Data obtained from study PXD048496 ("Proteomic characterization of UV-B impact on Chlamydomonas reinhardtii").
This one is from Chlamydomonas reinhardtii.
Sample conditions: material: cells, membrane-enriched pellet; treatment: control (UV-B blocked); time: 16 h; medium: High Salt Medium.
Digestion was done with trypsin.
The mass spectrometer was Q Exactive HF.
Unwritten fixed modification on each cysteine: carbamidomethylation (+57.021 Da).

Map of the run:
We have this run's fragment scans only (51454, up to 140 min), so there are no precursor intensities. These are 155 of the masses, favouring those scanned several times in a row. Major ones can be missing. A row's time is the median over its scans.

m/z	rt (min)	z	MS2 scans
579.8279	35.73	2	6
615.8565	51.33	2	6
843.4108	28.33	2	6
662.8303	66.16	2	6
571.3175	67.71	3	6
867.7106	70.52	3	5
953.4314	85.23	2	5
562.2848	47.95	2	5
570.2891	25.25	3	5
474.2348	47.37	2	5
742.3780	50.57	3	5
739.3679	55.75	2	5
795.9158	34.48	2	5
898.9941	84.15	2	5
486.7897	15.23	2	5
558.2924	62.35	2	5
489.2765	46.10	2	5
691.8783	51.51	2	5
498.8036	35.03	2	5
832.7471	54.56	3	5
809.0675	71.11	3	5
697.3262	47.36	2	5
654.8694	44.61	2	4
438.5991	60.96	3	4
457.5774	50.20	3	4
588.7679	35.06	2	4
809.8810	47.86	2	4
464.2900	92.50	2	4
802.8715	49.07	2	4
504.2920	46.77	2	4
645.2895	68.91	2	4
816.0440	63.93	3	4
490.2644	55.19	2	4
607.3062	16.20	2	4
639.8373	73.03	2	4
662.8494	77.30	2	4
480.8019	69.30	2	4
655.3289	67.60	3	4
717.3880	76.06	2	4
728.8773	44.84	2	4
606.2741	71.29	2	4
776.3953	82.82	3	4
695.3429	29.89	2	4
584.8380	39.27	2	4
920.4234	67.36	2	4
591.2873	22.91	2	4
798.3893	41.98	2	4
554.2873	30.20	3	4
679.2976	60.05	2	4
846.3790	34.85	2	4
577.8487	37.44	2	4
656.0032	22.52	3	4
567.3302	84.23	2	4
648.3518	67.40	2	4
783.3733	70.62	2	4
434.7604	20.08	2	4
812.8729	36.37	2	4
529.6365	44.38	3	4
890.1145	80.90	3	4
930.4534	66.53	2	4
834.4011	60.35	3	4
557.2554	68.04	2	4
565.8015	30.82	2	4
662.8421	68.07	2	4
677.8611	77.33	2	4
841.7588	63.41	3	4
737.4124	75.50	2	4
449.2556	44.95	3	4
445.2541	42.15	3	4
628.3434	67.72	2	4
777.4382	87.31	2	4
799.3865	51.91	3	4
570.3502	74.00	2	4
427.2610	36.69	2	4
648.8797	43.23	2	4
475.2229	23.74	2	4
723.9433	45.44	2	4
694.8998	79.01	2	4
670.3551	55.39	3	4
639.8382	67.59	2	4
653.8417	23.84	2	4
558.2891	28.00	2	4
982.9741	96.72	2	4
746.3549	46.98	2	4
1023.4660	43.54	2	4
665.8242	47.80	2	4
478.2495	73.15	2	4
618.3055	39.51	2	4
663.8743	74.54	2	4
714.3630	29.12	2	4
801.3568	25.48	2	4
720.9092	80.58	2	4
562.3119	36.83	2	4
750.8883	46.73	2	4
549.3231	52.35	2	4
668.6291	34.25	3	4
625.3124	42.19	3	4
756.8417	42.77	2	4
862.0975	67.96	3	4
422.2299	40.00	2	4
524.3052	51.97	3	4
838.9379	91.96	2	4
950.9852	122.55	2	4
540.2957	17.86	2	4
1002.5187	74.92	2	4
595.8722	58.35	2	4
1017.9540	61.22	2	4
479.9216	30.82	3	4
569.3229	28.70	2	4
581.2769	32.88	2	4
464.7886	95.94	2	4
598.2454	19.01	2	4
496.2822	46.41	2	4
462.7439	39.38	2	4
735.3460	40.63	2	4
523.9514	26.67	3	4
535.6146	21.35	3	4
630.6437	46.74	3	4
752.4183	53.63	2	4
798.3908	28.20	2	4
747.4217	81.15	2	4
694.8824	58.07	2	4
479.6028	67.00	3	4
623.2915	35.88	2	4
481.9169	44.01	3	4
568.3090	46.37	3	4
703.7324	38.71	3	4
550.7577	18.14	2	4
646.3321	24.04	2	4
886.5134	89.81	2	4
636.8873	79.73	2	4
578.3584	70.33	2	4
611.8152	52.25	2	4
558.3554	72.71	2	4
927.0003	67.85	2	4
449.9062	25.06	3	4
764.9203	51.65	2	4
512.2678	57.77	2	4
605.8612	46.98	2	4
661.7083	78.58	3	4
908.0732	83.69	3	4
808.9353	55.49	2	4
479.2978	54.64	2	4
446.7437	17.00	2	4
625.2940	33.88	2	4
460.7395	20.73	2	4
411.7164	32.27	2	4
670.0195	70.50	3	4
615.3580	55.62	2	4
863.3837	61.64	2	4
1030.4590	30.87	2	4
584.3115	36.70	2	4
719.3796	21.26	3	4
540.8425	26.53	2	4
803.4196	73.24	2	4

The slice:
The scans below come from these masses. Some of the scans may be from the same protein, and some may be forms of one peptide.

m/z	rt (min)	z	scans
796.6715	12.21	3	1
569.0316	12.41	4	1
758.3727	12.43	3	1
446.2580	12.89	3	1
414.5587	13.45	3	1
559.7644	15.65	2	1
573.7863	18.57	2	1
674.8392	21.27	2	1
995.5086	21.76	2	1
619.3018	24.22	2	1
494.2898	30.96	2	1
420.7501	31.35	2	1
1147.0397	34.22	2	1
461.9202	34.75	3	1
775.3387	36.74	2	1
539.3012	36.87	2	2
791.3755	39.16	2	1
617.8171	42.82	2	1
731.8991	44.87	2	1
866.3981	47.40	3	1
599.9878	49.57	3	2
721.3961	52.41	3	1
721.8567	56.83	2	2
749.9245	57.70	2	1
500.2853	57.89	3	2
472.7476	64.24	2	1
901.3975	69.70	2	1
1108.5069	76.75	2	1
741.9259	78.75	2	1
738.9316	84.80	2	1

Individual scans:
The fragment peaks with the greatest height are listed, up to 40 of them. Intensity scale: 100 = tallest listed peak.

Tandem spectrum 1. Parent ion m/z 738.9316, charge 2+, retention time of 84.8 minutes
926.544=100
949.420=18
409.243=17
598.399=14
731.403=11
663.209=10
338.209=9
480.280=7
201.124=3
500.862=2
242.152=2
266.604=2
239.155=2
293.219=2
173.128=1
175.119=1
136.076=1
Peptide: [Gln->pyro-Glu]-QLLAAAPLGTAAALGR (confidence 0.90)
Protein: Uncharacterized protein (CHLRE_12g535350v5, A0A2K3D540)
Explained peaks: 175.119 is y1+, 338.209 is b3+, 409.243 is b4+, 480.280 is b5+, 926.544 is y10+

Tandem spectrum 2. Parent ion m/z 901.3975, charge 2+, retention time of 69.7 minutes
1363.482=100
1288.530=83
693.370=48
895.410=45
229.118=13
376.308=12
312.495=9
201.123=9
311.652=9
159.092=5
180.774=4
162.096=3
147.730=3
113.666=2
Peptide: EVVWYDDSDFLEER (confidence 0.90)
Protein: Uncharacterized protein (CHLRE_09g396800v5, A0A2K3DD56)
Explained peaks: 159.092 is imm W, 201.123 is a2+, 229.118 is b2+, 693.370 is y5+, 895.410 is y7+, 1288.530 is y10+

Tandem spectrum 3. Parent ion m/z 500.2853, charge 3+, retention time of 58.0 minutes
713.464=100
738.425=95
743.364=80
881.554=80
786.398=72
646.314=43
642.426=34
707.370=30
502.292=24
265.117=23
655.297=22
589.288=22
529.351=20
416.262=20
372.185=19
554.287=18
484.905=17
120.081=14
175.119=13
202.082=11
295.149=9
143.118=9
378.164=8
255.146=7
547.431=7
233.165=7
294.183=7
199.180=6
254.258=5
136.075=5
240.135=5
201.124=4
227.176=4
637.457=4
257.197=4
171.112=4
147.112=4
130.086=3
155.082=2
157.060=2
Peptide: SNIVGM[Oxidation]PAALLLQR (confidence 0.99)
Protein: Uncharacterized protein (CHLRE_03g182450v5, A8JH65)
Explained peaks: 175.119 is y1+, 202.082 is b2+, 240.135 is internal PAA, 416.262 is y3+, 529.351 is y4+, 642.426 is y5+, 713.464 is y6+, 881.554 is y8+

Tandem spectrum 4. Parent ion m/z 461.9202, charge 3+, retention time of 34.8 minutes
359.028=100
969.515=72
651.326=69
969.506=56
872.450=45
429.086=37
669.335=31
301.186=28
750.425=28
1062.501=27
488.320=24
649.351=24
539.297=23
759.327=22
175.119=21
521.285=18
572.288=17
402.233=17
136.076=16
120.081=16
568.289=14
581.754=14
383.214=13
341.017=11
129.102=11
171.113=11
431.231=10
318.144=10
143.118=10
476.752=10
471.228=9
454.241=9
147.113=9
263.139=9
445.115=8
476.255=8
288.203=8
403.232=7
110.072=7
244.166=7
Peptide: IGIMPGYIHTPGK (confidence 0.99)
Protein: Succinate--CoA ligase [ADP-forming] subunit alpha, mitochondrial (CHLRE_03g193850v5, A8IWJ8)
Explained peaks: 110.072 is imm H, 129.102 is y1-H2O+, 136.076 is imm Y, 143.118 is a2+, 147.113 is y1+, 171.113 is b2+, 301.186 is y3+, 318.144 is internal PGY, 402.233 is y4+, 431.231 is internal PGYI, 476.255 is y9-H2O++, 476.752 is y9-NH3++, 521.285 is y5-H2O+, 539.297 is y5+, 568.289 is internal PGYIH, 669.335 is internal PGYIHT, 969.515 is y9+

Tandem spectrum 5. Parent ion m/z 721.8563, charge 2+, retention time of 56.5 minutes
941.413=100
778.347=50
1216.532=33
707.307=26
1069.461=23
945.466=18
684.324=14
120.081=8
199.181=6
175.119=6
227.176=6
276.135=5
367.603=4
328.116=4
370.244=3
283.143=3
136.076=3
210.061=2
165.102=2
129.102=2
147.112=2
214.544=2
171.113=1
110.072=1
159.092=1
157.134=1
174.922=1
Peptide: LIFQYASFN[Ammonia-loss]NSR (confidence 0.35); alternatively LIFQYASFNN[Ammonia-loss]SR (confidence 0.35)
The doubt is over which residue is modified.
Protein: Photosystem II protein D1 (psbA, P07753), if the peptide is right
Explained peaks (best match): 120.081 is imm F, 136.076 is imm Y, 175.119 is y1+, 199.181 is a2+, 227.176 is b2+, 276.135 is internal FQ, 707.307 is y6+, 778.347 is y7+, 941.413 is y8+, 1069.461 is y9+, 1216.532 is y10+

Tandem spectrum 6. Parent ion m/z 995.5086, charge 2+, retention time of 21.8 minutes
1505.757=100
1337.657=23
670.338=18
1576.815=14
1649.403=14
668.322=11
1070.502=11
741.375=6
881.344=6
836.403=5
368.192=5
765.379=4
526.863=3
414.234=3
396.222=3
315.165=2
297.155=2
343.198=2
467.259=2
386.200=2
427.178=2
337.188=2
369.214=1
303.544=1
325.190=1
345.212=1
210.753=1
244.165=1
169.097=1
Peptide: AAVTAAPAPAVEAEAPEAEPK (confidence 0.90)
Protein: Uncharacterized protein (CHLRE_10g430000v5, A0A2K3D9T6)
Explained peaks: 169.097 is internal AP, 244.165 is y2+, 325.190 is b4-H2O+, 337.188 is internal APAP, 343.198 is b4+, 396.222 is b5-H2O+, 414.234 is b5+, 467.259 is b6-H2O+, 670.338 is y6+, 741.375 is y7+, 1070.502 is y10+, 1337.657 is y13+, 1505.757 is y15+

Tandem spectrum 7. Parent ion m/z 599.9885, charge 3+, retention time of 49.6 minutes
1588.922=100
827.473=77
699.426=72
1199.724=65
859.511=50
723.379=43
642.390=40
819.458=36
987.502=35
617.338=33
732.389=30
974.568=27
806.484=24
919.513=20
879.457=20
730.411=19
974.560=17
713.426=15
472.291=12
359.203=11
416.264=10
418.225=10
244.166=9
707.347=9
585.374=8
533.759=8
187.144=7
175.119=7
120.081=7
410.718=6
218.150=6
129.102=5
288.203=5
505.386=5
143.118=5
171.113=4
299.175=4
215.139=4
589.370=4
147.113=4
Peptide: GGTSHLGLPVFNTVAEAK (confidence 0.90)
Protein: Succinate--CoA ligase [ADP-forming] subunit alpha, mitochondrial (CHLRE_03g193850v5, A8IWJ8)
Explained peaks: 120.081 is imm F, 129.102 is y1-H2O+, 147.113 is y1+, 218.150 is y2+, 410.718 is b9++, 418.225 is y4+, 723.379 is b8+, 732.389 is y7+, 879.457 is y8+

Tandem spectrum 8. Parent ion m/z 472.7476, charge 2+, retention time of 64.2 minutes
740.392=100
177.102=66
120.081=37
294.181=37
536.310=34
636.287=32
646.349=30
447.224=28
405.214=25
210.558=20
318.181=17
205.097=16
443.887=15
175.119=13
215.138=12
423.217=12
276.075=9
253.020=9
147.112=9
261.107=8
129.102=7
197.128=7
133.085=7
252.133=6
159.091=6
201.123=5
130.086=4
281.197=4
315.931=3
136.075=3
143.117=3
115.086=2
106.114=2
Peptide: GFGFIEFK (confidence 0.99)
Protein: Uncharacterized protein (CHLRE_13g586916v5, A8HUN2)
Explained peaks: 120.081 is imm F, 129.102 is y1-H2O+, 130.086 is y1-NH3+, 147.112 is y1+, 177.102 is a2+, 205.097 is b2+, 294.181 is y2+, 318.181 is internal GFI, 405.214 is y3-H2O+, 423.217 is y3+, 447.224 is internal GFIE, 536.310 is y4+, 740.392 is y6+

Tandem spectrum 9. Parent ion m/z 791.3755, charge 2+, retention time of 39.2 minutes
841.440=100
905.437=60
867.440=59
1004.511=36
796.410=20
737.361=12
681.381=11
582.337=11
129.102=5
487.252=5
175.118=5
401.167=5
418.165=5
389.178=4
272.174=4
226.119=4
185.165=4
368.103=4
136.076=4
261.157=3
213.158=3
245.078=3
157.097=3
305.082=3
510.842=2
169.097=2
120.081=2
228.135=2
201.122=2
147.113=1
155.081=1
Peptide: GVEDLYPAELSGGM[Oxidation]K (confidence 0.70)
Protein: Uncharacterized protein (CHLRE_16g658526v5, A0A2K3CTC6), if the peptide is right
Explained peaks: 129.102 is a2+, 136.076 is imm Y, 147.113 is y1+, 157.097 is b2+, 401.167 is b4+, 841.440 is y9-CH4SO+, 905.437 is y9+

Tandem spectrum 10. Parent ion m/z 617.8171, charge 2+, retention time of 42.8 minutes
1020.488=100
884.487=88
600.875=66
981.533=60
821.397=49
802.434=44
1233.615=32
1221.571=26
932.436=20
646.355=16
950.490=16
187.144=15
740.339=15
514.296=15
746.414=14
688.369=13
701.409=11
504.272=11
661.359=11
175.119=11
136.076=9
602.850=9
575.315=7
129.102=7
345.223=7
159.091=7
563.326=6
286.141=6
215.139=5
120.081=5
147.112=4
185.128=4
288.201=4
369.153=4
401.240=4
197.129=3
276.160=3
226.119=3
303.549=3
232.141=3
Peptide: TLAQCFPELR (confidence 0.99)
Protein: DNA-directed RNA polymerase I subunit rpa49 (CHLRE_01g070567v5, A0A2K3E8L0)
Explained peaks: 120.081 is imm F, 175.119 is y1+, 187.144 is a2+, 197.129 is b2-H2O+, 215.139 is b2+, 288.201 is y2+, 514.296 is y4+, 661.359 is y5+, 821.397 is y6+, 932.436 is y7-NH3+, 1020.488 is y8+

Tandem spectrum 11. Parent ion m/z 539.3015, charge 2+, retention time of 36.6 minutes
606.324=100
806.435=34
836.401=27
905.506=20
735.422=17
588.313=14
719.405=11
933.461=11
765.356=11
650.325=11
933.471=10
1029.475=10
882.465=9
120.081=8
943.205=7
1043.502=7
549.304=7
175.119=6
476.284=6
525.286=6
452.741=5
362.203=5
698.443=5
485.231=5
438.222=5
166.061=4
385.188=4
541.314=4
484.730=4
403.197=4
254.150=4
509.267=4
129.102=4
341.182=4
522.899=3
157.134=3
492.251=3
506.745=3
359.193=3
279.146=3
Peptide: ATVSLPFGTGK (confidence 0.99)
Protein: Ribosomal protein (CHLRE_02g088900v5, A8I8Z4)
Explained peaks: 120.081 is imm F, 129.102 is y1-H2O+, 254.150 is b3-H2O+, 341.182 is b4-H2O+, 359.193 is b4+, 362.203 is y4+, 403.197 is internal PFGT, 492.251 is y5-NH3+, 509.267 is y5+, 588.313 is y6-H2O+, 606.324 is y6+, 719.405 is y7+, 806.435 is y8+, 905.506 is y9+

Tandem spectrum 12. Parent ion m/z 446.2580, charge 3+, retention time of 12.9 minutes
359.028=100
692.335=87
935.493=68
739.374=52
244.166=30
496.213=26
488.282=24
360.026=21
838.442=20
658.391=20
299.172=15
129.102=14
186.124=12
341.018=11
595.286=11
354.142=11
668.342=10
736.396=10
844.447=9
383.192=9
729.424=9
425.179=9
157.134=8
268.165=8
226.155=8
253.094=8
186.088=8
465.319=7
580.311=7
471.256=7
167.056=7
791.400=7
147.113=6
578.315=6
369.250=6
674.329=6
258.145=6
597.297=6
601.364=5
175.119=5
Peptide: PKPAVDAGINVQK (confidence 0.90)
Protein: formate C-acetyltransferase (CHLRE_01g044800v5, A0A2K3E7P1)
Explained peaks: 129.102 is y1-H2O+, 147.113 is y1+, 226.155 is b2+, 258.145 is y2-NH3+, 471.256 is y4-NH3+, 488.282 is y4+, 601.364 is y5+, 658.391 is y6+, 729.424 is y7+, 736.396 is b8+, 844.447 is y8+

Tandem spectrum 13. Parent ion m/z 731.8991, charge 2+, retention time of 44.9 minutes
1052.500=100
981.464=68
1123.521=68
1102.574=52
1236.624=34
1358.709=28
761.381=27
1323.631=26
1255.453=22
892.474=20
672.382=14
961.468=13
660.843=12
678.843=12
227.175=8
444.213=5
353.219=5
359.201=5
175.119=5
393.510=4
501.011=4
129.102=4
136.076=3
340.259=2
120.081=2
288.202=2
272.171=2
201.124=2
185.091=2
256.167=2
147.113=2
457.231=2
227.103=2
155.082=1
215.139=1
Peptide: LLLAAGYVASEEAR (confidence 0.90)
Protein: Vacuolar protein sorting-associated protein 35 (CHLRE_01g029650v5, A0A2K3E6N4)
Explained peaks: 136.076 is imm Y, 175.119 is y1+, 227.175 is b2+, 256.167 is internal LAA, 340.259 is b3+, 761.381 is y7+, 981.464 is y9+, 1052.500 is y10+, 1236.624 is y12+

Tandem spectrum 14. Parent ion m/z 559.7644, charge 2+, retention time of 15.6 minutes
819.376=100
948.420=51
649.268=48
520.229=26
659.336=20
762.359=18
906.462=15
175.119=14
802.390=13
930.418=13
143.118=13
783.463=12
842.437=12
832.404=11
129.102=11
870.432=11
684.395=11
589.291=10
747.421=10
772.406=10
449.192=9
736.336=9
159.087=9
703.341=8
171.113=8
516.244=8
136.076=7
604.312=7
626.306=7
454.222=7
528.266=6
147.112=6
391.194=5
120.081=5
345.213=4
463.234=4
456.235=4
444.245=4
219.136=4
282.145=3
Peptide: GLEGLEANCR (confidence 0.99)
Protein: fructose-bisphosphate aldolase (CHLRE_02g093450v5, A8I9H5)
Explained peaks: 143.118 is a2+, 171.113 is b2+, 175.119 is y1+, 282.145 is b3-H2O+, 449.192 is y3+, 520.229 is y4+, 649.268 is y5+, 762.359 is y6+, 819.376 is y7+, 948.420 is y8+

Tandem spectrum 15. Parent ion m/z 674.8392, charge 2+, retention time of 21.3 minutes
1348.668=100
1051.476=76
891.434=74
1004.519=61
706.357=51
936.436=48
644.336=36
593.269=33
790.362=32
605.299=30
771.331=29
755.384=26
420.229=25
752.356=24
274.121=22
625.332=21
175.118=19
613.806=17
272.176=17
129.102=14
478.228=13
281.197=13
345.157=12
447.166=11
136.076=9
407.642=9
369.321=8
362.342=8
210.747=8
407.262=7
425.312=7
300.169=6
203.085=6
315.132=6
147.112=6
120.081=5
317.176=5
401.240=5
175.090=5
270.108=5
Peptide: MAAALGQLGCQTK (confidence 0.99)
Protein: DNA-directed RNA polymerase I subunit rpa49 (CHLRE_01g070567v5, A0A2K3E8L0)
Explained peaks: 129.102 is y1-H2O+, 147.112 is y1+, 175.090 is a2+, 203.085 is b2+, 274.121 is b3+, 345.157 is b4+, 447.166 is internal GCQT, 593.269 is y5+, 706.357 is y6+, 891.434 is y8+, 1004.519 is y9+, 1348.668 is p+

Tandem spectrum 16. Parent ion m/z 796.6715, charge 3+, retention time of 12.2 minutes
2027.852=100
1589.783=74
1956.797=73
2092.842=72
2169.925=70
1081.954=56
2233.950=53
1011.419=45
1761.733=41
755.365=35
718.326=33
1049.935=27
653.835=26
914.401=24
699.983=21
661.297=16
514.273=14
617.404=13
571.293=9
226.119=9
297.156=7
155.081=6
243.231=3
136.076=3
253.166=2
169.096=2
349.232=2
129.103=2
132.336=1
Peptide: GPAAAEEAGRDEEEEEM[Oxidation]GPGGAGR (confidence 0.90)
Protein: Peptidase M16 C-terminal domain-containing protein (CHLRE_16g647500v5, A0A2K3CSK6)
Explained peaks: 155.081 is b2+, 226.119 is b3+, 297.156 is b4+, 514.273 is y6+, 571.293 is y7+, 718.326 is y8+, 1081.954 is y21++, 2027.852 is y20-CH4SO+, 2169.925 is y22-CH4SO+, 2233.950 is y22+

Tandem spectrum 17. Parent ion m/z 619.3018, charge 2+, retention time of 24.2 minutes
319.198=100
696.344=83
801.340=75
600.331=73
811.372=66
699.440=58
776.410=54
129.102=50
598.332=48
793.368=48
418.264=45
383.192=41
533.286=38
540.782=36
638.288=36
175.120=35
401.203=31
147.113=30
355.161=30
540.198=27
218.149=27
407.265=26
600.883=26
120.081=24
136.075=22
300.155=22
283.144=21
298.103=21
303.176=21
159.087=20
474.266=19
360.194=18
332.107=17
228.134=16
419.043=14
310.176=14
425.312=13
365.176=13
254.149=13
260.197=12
Peptide: LNQADYTAWR (confidence 0.90)
Protein: Protein farnesyltransferase/geranylgeranyltransferase type-1 subunit alpha (CHLRE_01g016950v5, A0A2K3E5T8)
Explained peaks: 136.075 is imm Y, 175.120 is y1+, 228.134 is b2+, 533.286 is y4+, 696.344 is y5+, 793.368 is y6-H2O+, 811.372 is y6+

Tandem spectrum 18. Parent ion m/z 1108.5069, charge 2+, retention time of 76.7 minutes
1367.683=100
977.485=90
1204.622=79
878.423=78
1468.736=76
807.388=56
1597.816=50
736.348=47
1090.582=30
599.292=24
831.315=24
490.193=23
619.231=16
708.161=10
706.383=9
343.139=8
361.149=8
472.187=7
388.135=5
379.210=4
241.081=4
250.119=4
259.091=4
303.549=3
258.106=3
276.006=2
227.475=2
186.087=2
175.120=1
Peptide: [Formyl]-FGQEEETYNIVAAHGYFGR (confidence 0.85)
Protein: Photosystem II protein D1 (psbA, P07753)
Explained peaks: 175.120 is y1+, 186.087 is internal GQ, 241.081 is internal EE-H2O, 258.106 is internal QE, 259.091 is internal EE, 343.139 is b3-H2O+, 361.149 is b3+, 379.210 is y3+, 388.135 is internal EEE, 472.187 is b4-H2O+, 490.193 is b4+, 599.292 is y5+, 619.231 is b5+, 736.348 is y6+, 807.388 is y7+, 831.315 is b7-H2O+, 878.423 is y8+, 977.485 is y9+, 1090.582 is y10+, 1204.622 is y11+, 1367.683 is y12+, 1468.736 is y13+

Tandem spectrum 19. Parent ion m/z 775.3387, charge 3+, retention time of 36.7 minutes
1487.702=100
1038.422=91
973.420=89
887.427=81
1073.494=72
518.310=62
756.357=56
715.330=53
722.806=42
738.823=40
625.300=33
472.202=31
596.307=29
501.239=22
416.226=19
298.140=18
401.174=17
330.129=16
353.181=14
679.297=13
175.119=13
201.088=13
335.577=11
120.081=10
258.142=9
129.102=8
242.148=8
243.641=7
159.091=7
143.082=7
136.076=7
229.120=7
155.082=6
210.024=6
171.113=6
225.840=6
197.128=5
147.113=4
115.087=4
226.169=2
Peptide: EAEAAQGYWNCPCVPMRER (confidence 0.90)
Protein: Ferredoxin-thioredoxin reductase catalytic chain, chloroplastic (CHLRE_03g193950v5, A8IWK2)
Explained peaks: 136.076 is imm Y, 159.091 is imm W, 175.119 is y1+, 201.088 is b2+, 330.129 is b3+, 401.174 is b4+, 472.202 is b5+

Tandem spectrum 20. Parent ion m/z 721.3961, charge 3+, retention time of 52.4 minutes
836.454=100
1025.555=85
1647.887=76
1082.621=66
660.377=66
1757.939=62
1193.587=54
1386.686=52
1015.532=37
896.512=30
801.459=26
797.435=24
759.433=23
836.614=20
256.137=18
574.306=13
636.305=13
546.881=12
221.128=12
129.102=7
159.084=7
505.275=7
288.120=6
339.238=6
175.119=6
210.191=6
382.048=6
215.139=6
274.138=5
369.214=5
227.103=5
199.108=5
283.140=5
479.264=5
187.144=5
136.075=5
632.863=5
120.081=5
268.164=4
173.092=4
Peptide: TATIQPAVNQIEVHPFLQR (confidence 0.90)
Protein: NADP-dependent oxidoreductase domain-containing protein (CHLRE_16g692800v5, A8JBH9)
Explained peaks: 120.081 is imm F, 173.092 is b2+, 175.119 is y1+, 187.144 is internal TI-CO, 215.139 is internal TI, 268.164 is internal PAV, 274.138 is b3+, 369.214 is b4-H2O+, 660.377 is y5+, 797.435 is y6+, 896.512 is y7+, 1025.555 is y8+, 1647.887 is y14+, 1757.939 is y15-H2O+

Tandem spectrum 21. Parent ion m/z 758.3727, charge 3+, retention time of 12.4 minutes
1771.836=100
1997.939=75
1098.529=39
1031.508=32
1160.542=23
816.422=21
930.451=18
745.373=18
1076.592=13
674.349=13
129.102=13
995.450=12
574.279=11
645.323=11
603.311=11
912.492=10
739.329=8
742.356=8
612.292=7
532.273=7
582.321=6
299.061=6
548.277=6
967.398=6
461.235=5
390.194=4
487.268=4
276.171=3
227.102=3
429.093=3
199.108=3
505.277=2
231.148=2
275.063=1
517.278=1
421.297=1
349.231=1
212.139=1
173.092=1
Peptide: FKPEPEQEKESQAAAAAAGGEK (confidence 0.99)
Protein: Uncharacterized protein (CHLRE_06g291550v5, A0A2K3DQA0)
Explained peaks: 129.102 is y1-H2O+, 199.108 is internal PE-CO, 227.102 is internal PE, 276.171 is b2+, 390.194 is y4+, 461.235 is y5+, 532.273 is y6+, 548.277 is b9-H2O++, 603.311 is y7+, 674.349 is y8+, 745.373 is y9+, 816.422 is y10+, 1031.508 is y12+, 1160.542 is y13+, 1771.836 is y18+, 1997.939 is b20+

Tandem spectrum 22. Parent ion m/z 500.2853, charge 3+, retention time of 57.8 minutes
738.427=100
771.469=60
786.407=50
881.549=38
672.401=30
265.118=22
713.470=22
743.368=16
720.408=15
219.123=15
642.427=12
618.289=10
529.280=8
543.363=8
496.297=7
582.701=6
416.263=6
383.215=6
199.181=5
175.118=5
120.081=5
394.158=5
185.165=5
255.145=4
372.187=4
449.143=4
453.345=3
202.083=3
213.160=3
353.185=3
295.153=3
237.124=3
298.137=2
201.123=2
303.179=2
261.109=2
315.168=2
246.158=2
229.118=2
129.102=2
Same precursor as scan 3 and at about the same time. Shared peaks include that scan's b2+, y1+, y3+, y5+, y6+ and y8+.
Peptide: SNIVGM[Oxidation]PAALLLQR (confidence 0.99)
Protein: Uncharacterized protein (CHLRE_03g182450v5, A8JH65)
Explained peaks: 175.118 is y1+, 202.083 is b2+, 298.137 is b3-NH3+, 303.179 is y2+, 315.168 is b3+, 416.263 is y3+, 618.289 is b6+, 642.427 is y5+, 713.470 is y6+, 881.549 is y8+

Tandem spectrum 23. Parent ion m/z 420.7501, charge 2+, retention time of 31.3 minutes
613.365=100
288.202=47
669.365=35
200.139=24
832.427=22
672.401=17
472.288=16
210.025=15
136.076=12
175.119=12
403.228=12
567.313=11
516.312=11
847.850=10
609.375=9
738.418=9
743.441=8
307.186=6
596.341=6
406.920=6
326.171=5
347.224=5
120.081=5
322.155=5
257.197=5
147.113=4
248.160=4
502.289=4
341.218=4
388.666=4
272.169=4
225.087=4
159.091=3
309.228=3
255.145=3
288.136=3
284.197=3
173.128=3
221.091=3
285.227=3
Peptide: NLPLDIR (confidence 0.99)
Protein: Uncharacterized protein (CHLRE_13g586916v5, A8HUN2)
Explained peaks: 175.119 is y1+, 200.139 is a2+, 288.202 is y2+, 307.186 is y5++, 326.171 is internal PLD, 403.228 is y3+, 516.312 is y4+, 596.341 is y5-NH3+, 613.365 is y5+

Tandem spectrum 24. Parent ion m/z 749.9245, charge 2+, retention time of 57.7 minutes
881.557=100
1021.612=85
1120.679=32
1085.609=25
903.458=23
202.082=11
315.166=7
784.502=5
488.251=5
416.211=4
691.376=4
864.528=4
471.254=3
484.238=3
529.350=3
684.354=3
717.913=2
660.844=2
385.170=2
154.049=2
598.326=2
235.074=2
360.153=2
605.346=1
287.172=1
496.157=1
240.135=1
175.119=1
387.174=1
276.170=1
The same neutral mass as scan 3, at another charge and at about the same time. The peaks in common include scan 3's b2+, y1+, y4+ and y8+.
Peptide: SNIVGM[Oxidation]PAALLLQR (confidence 0.99)
Protein: Uncharacterized protein (CHLRE_03g182450v5, A8JH65)
Explained peaks: 175.119 is y1+, 202.082 is b2+, 240.135 is internal PAA, 287.172 is a3+, 315.166 is b3+, 471.254 is b5+, 529.350 is y4+, 784.502 is y7+, 864.528 is y8-NH3+, 881.557 is y8+, 1021.612 is y10-CH4SO+, 1085.609 is y10+, 1120.679 is y11-CH4SO+

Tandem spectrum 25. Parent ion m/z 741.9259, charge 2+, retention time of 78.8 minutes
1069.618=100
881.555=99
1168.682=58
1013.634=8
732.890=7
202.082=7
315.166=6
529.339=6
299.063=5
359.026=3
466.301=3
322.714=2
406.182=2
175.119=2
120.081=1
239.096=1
Relative to scan 3, the neutral mass is about 16.00 Da lighter. The peaks in common include that scan's b2+, y1+, y4+ and y8+.
Peptide: SNIVGMPAALLLQR (confidence 0.90)
Protein: Uncharacterized protein (CHLRE_03g182450v5, A8JH65)
Explained peaks: 175.119 is y1+, 202.082 is b2+, 315.166 is b3+, 466.301 is internal PAALL, 529.339 is y4+, 881.555 is y8+, 1069.618 is y10+, 1168.682 is y11+

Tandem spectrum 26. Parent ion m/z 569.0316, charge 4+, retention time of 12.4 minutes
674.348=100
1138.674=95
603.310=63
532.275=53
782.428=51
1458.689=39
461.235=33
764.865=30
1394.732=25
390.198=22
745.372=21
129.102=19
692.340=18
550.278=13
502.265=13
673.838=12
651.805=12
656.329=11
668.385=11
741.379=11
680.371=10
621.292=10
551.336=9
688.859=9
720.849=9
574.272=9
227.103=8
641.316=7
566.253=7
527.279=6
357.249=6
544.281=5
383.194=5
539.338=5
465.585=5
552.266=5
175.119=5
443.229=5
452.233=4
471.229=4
The same neutral mass as scan 21, at another charge and at about the same time. The peaks in common include that scan's y4+, y5+, y6+, y7+ and y8+.
Peptide: FKPEPEQEKESQAAAAAAGGEK (confidence 0.90)
Protein: Uncharacterized protein (CHLRE_06g291550v5, A0A2K3DQA0)
Explained peaks: 129.102 is y1-H2O+, 227.103 is internal PE, 390.198 is y4+, 443.229 is y5-H2O+, 461.235 is y5+, 502.265 is b4+, 532.275 is y6+, 603.310 is y7+, 656.329 is y8-H2O+, 674.348 is y8+, 764.865 is b13++

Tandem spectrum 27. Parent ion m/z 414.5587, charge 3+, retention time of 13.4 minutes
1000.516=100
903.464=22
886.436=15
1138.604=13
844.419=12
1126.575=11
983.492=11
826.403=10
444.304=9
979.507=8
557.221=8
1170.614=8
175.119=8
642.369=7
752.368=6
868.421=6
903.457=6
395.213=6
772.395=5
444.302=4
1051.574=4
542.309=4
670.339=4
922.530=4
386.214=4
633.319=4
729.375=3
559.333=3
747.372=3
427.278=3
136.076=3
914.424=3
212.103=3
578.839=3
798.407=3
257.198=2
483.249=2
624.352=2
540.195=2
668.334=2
Peptide: AGLPNTEDIRR (confidence 0.99)
Protein: fructose-bisphosphate aldolase (CHLRE_02g093450v5, A8I9H5)
Explained peaks: 175.119 is y1+, 212.103 is internal PN, 395.213 is y6++, 427.278 is y3-NH3+, 444.304 is y3+, 542.309 is y4-NH3+, 557.221 is internal PNTED, 559.333 is y4+, 772.395 is y6-NH3+, 886.436 is y7-NH3+, 903.464 is y7+, 983.492 is y8-NH3+, 1000.516 is y8+, 1170.614 is y10+

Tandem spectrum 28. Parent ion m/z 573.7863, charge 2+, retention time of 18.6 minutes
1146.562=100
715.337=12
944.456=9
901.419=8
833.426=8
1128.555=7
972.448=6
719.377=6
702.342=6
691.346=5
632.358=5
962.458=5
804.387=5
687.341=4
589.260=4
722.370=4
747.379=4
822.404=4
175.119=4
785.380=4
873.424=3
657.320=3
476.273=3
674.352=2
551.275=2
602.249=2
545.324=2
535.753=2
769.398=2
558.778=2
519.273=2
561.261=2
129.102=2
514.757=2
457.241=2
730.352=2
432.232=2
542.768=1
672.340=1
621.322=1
Peptide: [Formyl]-RENSSLWAR (confidence 0.80)
Protein: Photosystem II protein D1 (psbA, P07753), if the peptide is right
Explained peaks: 175.119 is y1+, 432.232 is y3+, 545.324 is y4+, 602.249 is b5+, 632.358 is y5+, 687.341 is a6+, 715.337 is b6+, 719.377 is y6+, 833.426 is y7+, 873.424 is a7+, 901.419 is b7+, 944.456 is y8-H2O+, 962.458 is y8+, 972.448 is b8+, 1146.562 is p+

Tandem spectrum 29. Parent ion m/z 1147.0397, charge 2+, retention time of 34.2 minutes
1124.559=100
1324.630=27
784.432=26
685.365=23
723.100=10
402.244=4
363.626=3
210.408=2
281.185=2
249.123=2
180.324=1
Peptide: TFVESGYANAEPQDVPAVNER (confidence 0.90)
Protein: Uncharacterized protein (CHLRE_06g291550v5, A0A2K3DQA0)
Explained peaks: 249.123 is b2+, 685.365 is y6+, 784.432 is y7+, 1124.559 is y10+, 1324.630 is y12+

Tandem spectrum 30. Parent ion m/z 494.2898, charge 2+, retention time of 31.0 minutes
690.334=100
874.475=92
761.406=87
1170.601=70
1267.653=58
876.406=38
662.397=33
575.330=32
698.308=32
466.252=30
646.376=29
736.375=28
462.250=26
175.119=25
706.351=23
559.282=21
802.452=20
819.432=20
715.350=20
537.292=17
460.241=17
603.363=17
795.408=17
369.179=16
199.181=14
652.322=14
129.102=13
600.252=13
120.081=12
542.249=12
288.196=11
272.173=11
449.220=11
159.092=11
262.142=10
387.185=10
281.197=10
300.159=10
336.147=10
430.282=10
Peptide: ILDAISIDK (confidence 0.99)
Protein: Uncharacterized protein (CHLRE_03g182450v5, A8JH65)
Explained peaks: 129.102 is y1-H2O+, 199.181 is a2+, 262.142 is y2+, 387.185 is internal DAIS, 462.250 is y4+, 575.330 is y5+, 646.376 is y6+, 761.406 is y7+, 874.475 is y8+

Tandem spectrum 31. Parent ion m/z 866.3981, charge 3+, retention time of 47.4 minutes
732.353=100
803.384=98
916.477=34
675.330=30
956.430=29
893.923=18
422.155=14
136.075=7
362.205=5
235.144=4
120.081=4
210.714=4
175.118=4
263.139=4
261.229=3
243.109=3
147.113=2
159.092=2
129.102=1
Peptide: YVQDNYTAYAGNSSFLAGPTDNTK (confidence 0.90)
Protein: formate C-acetyltransferase (CHLRE_01g044800v5, A0A2K3E7P1)
Explained peaks: 120.081 is imm F, 129.102 is y1-H2O+, 136.075 is imm Y, 147.113 is y1+, 235.144 is a2+, 243.109 is internal AGN, 263.139 is b2+, 362.205 is y3+, 675.330 is y6+, 732.353 is y7+, 803.384 is y8+, 916.477 is y9+

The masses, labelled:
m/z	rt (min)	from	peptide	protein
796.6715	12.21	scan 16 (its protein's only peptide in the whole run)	GPAAAEEAGRDEEEEEM[Oxidation]GPGGAGR	Peptidase M16 C-terminal domain-containing protein (A0A2K3CSK6) (rests on one peptide)
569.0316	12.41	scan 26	FKPEPEQEKESQAAAAAAGGEK	Uncharacterized protein (A0A2K3DQA0)
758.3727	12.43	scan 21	FKPEPEQEKESQAAAAAAGGEK	Uncharacterized protein (A0A2K3DQA0)
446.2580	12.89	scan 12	PKPAVDAGINVQK	formate C-acetyltransferase (A0A2K3E7P1)
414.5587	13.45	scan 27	AGLPNTEDIRR	fructose-bisphosphate aldolase (A8I9H5)
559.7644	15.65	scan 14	GLEGLEANCR	fructose-bisphosphate aldolase (A8I9H5)
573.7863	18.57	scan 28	[Formyl]-RENSSLWAR (uncertain)	psbA, if the peptide is right
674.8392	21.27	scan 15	MAAALGQLGCQTK	DNA-directed RNA polymerase I subunit rpa49 (A0A2K3E8L0)
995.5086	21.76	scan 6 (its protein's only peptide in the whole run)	AAVTAAPAPAVEAEAPEAEPK	Uncharacterized protein (A0A2K3D9T6) (rests on one peptide)
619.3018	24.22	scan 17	LNQADYTAWR	Protein farnesyltransferase/geranylgeranyltransferase type-1 subunit alpha (A0A2K3E5T8)
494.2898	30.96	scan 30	ILDAISIDK	Uncharacterized protein (A8JH65)
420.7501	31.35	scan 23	NLPLDIR	Uncharacterized protein (A8HUN2)
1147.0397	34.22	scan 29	TFVESGYANAEPQDVPAVNER	Uncharacterized protein (A0A2K3DQA0)
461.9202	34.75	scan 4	IGIMPGYIHTPGK	Succinate--CoA ligase [ADP-forming] subunit alpha, mitochondrial (A8IWJ8)
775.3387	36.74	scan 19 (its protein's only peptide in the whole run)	EAEAAQGYWNCPCVPMRER	Ferredoxin-thioredoxin reductase catalytic chain, chloroplastic (A8IWK2) (rests on one peptide)
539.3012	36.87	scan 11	ATVSLPFGTGK	Ribosomal protein (A8I8Z4)
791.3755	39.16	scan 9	GVEDLYPAELSGGM[Oxidation]K (uncertain)	Uncharacterized protein (A0A2K3CTC6), if the peptide is right
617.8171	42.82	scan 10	TLAQCFPELR	DNA-directed RNA polymerase I subunit rpa49 (A0A2K3E8L0)
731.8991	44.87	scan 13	LLLAAGYVASEEAR	Vacuolar protein sorting-associated protein 35 (A0A2K3E6N4)
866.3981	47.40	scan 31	YVQDNYTAYAGNSSFLAGPTDNTK	formate C-acetyltransferase (A0A2K3E7P1)
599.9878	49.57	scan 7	GGTSHLGLPVFNTVAEAK	Succinate--CoA ligase [ADP-forming] subunit alpha, mitochondrial (A8IWJ8)
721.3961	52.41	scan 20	TATIQPAVNQIEVHPFLQR	NADP-dependent oxidoreductase domain-containing protein (A8JBH9)
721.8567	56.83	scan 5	LIFQYASFN[Ammonia-loss]NSR (only a guess)	psbA, if the peptide is right
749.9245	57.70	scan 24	SNIVGM[Oxidation]PAALLLQR	Uncharacterized protein (A8JH65)
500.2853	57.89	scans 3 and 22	SNIVGM[Oxidation]PAALLLQR	Uncharacterized protein (A8JH65)
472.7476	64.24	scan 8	GFGFIEFK	Uncharacterized protein (A8HUN2)
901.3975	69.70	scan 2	EVVWYDDSDFLEER	Uncharacterized protein (A0A2K3DD56)
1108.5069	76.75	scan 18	[Formyl]-FGQEEETYNIVAAHGYFGR	psbA
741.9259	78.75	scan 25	SNIVGMPAALLLQR	Uncharacterized protein (A8JH65)
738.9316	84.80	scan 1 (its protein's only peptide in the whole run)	[Gln->pyro-Glu]-QLLAAAPLGTAAALGR	Uncharacterized protein (A0A2K3D540) (rests on one peptide)

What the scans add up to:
- Scans 3, 22, 24, 25 and 30: 2 peptides of Uncharacterized protein (CHLRE_03g182450v5, A8JH65). These scans cover residues 152-160 and 212-225 of its 340 residues.
- Scans 4 and 7: 2 peptides of Succinate--CoA ligase [ADP-forming] subunit alpha, mitochondrial (CHLRE_03g193850v5, A8IWJ8). These scans cover residues 77-94 and 169-181 of its 329 residues.
- Scans 8 and 23: 2 peptides of Uncharacterized protein (CHLRE_13g586916v5, A8HUN2). These scans cover residues 57-63 and 93-100 of its 286 residues.
- Scans 10 and 15: 2 peptides of DNA-directed RNA polymerase I subunit rpa49 (CHLRE_01g070567v5, A0A2K3E8L0). These scans cover residues 421-433 and 468-477 of its 487 residues.
- Scans 12 and 31: 2 peptides of formate C-acetyltransferase (CHLRE_01g044800v5, A0A2K3E7P1). These scans cover residues 94-130 of its 830 residues.
- Scans 14 and 27: 2 peptides of fructose-bisphosphate aldolase (CHLRE_02g093450v5, A8I9H5). These scans cover residues 36-46 and 116-125 of its 370 residues.
- Scans 21, 26 and 29: 2 peptides of Uncharacterized protein (CHLRE_06g291550v5, A0A2K3DQA0). These scans cover residues 140-160 and 202-223 of its 252 residues.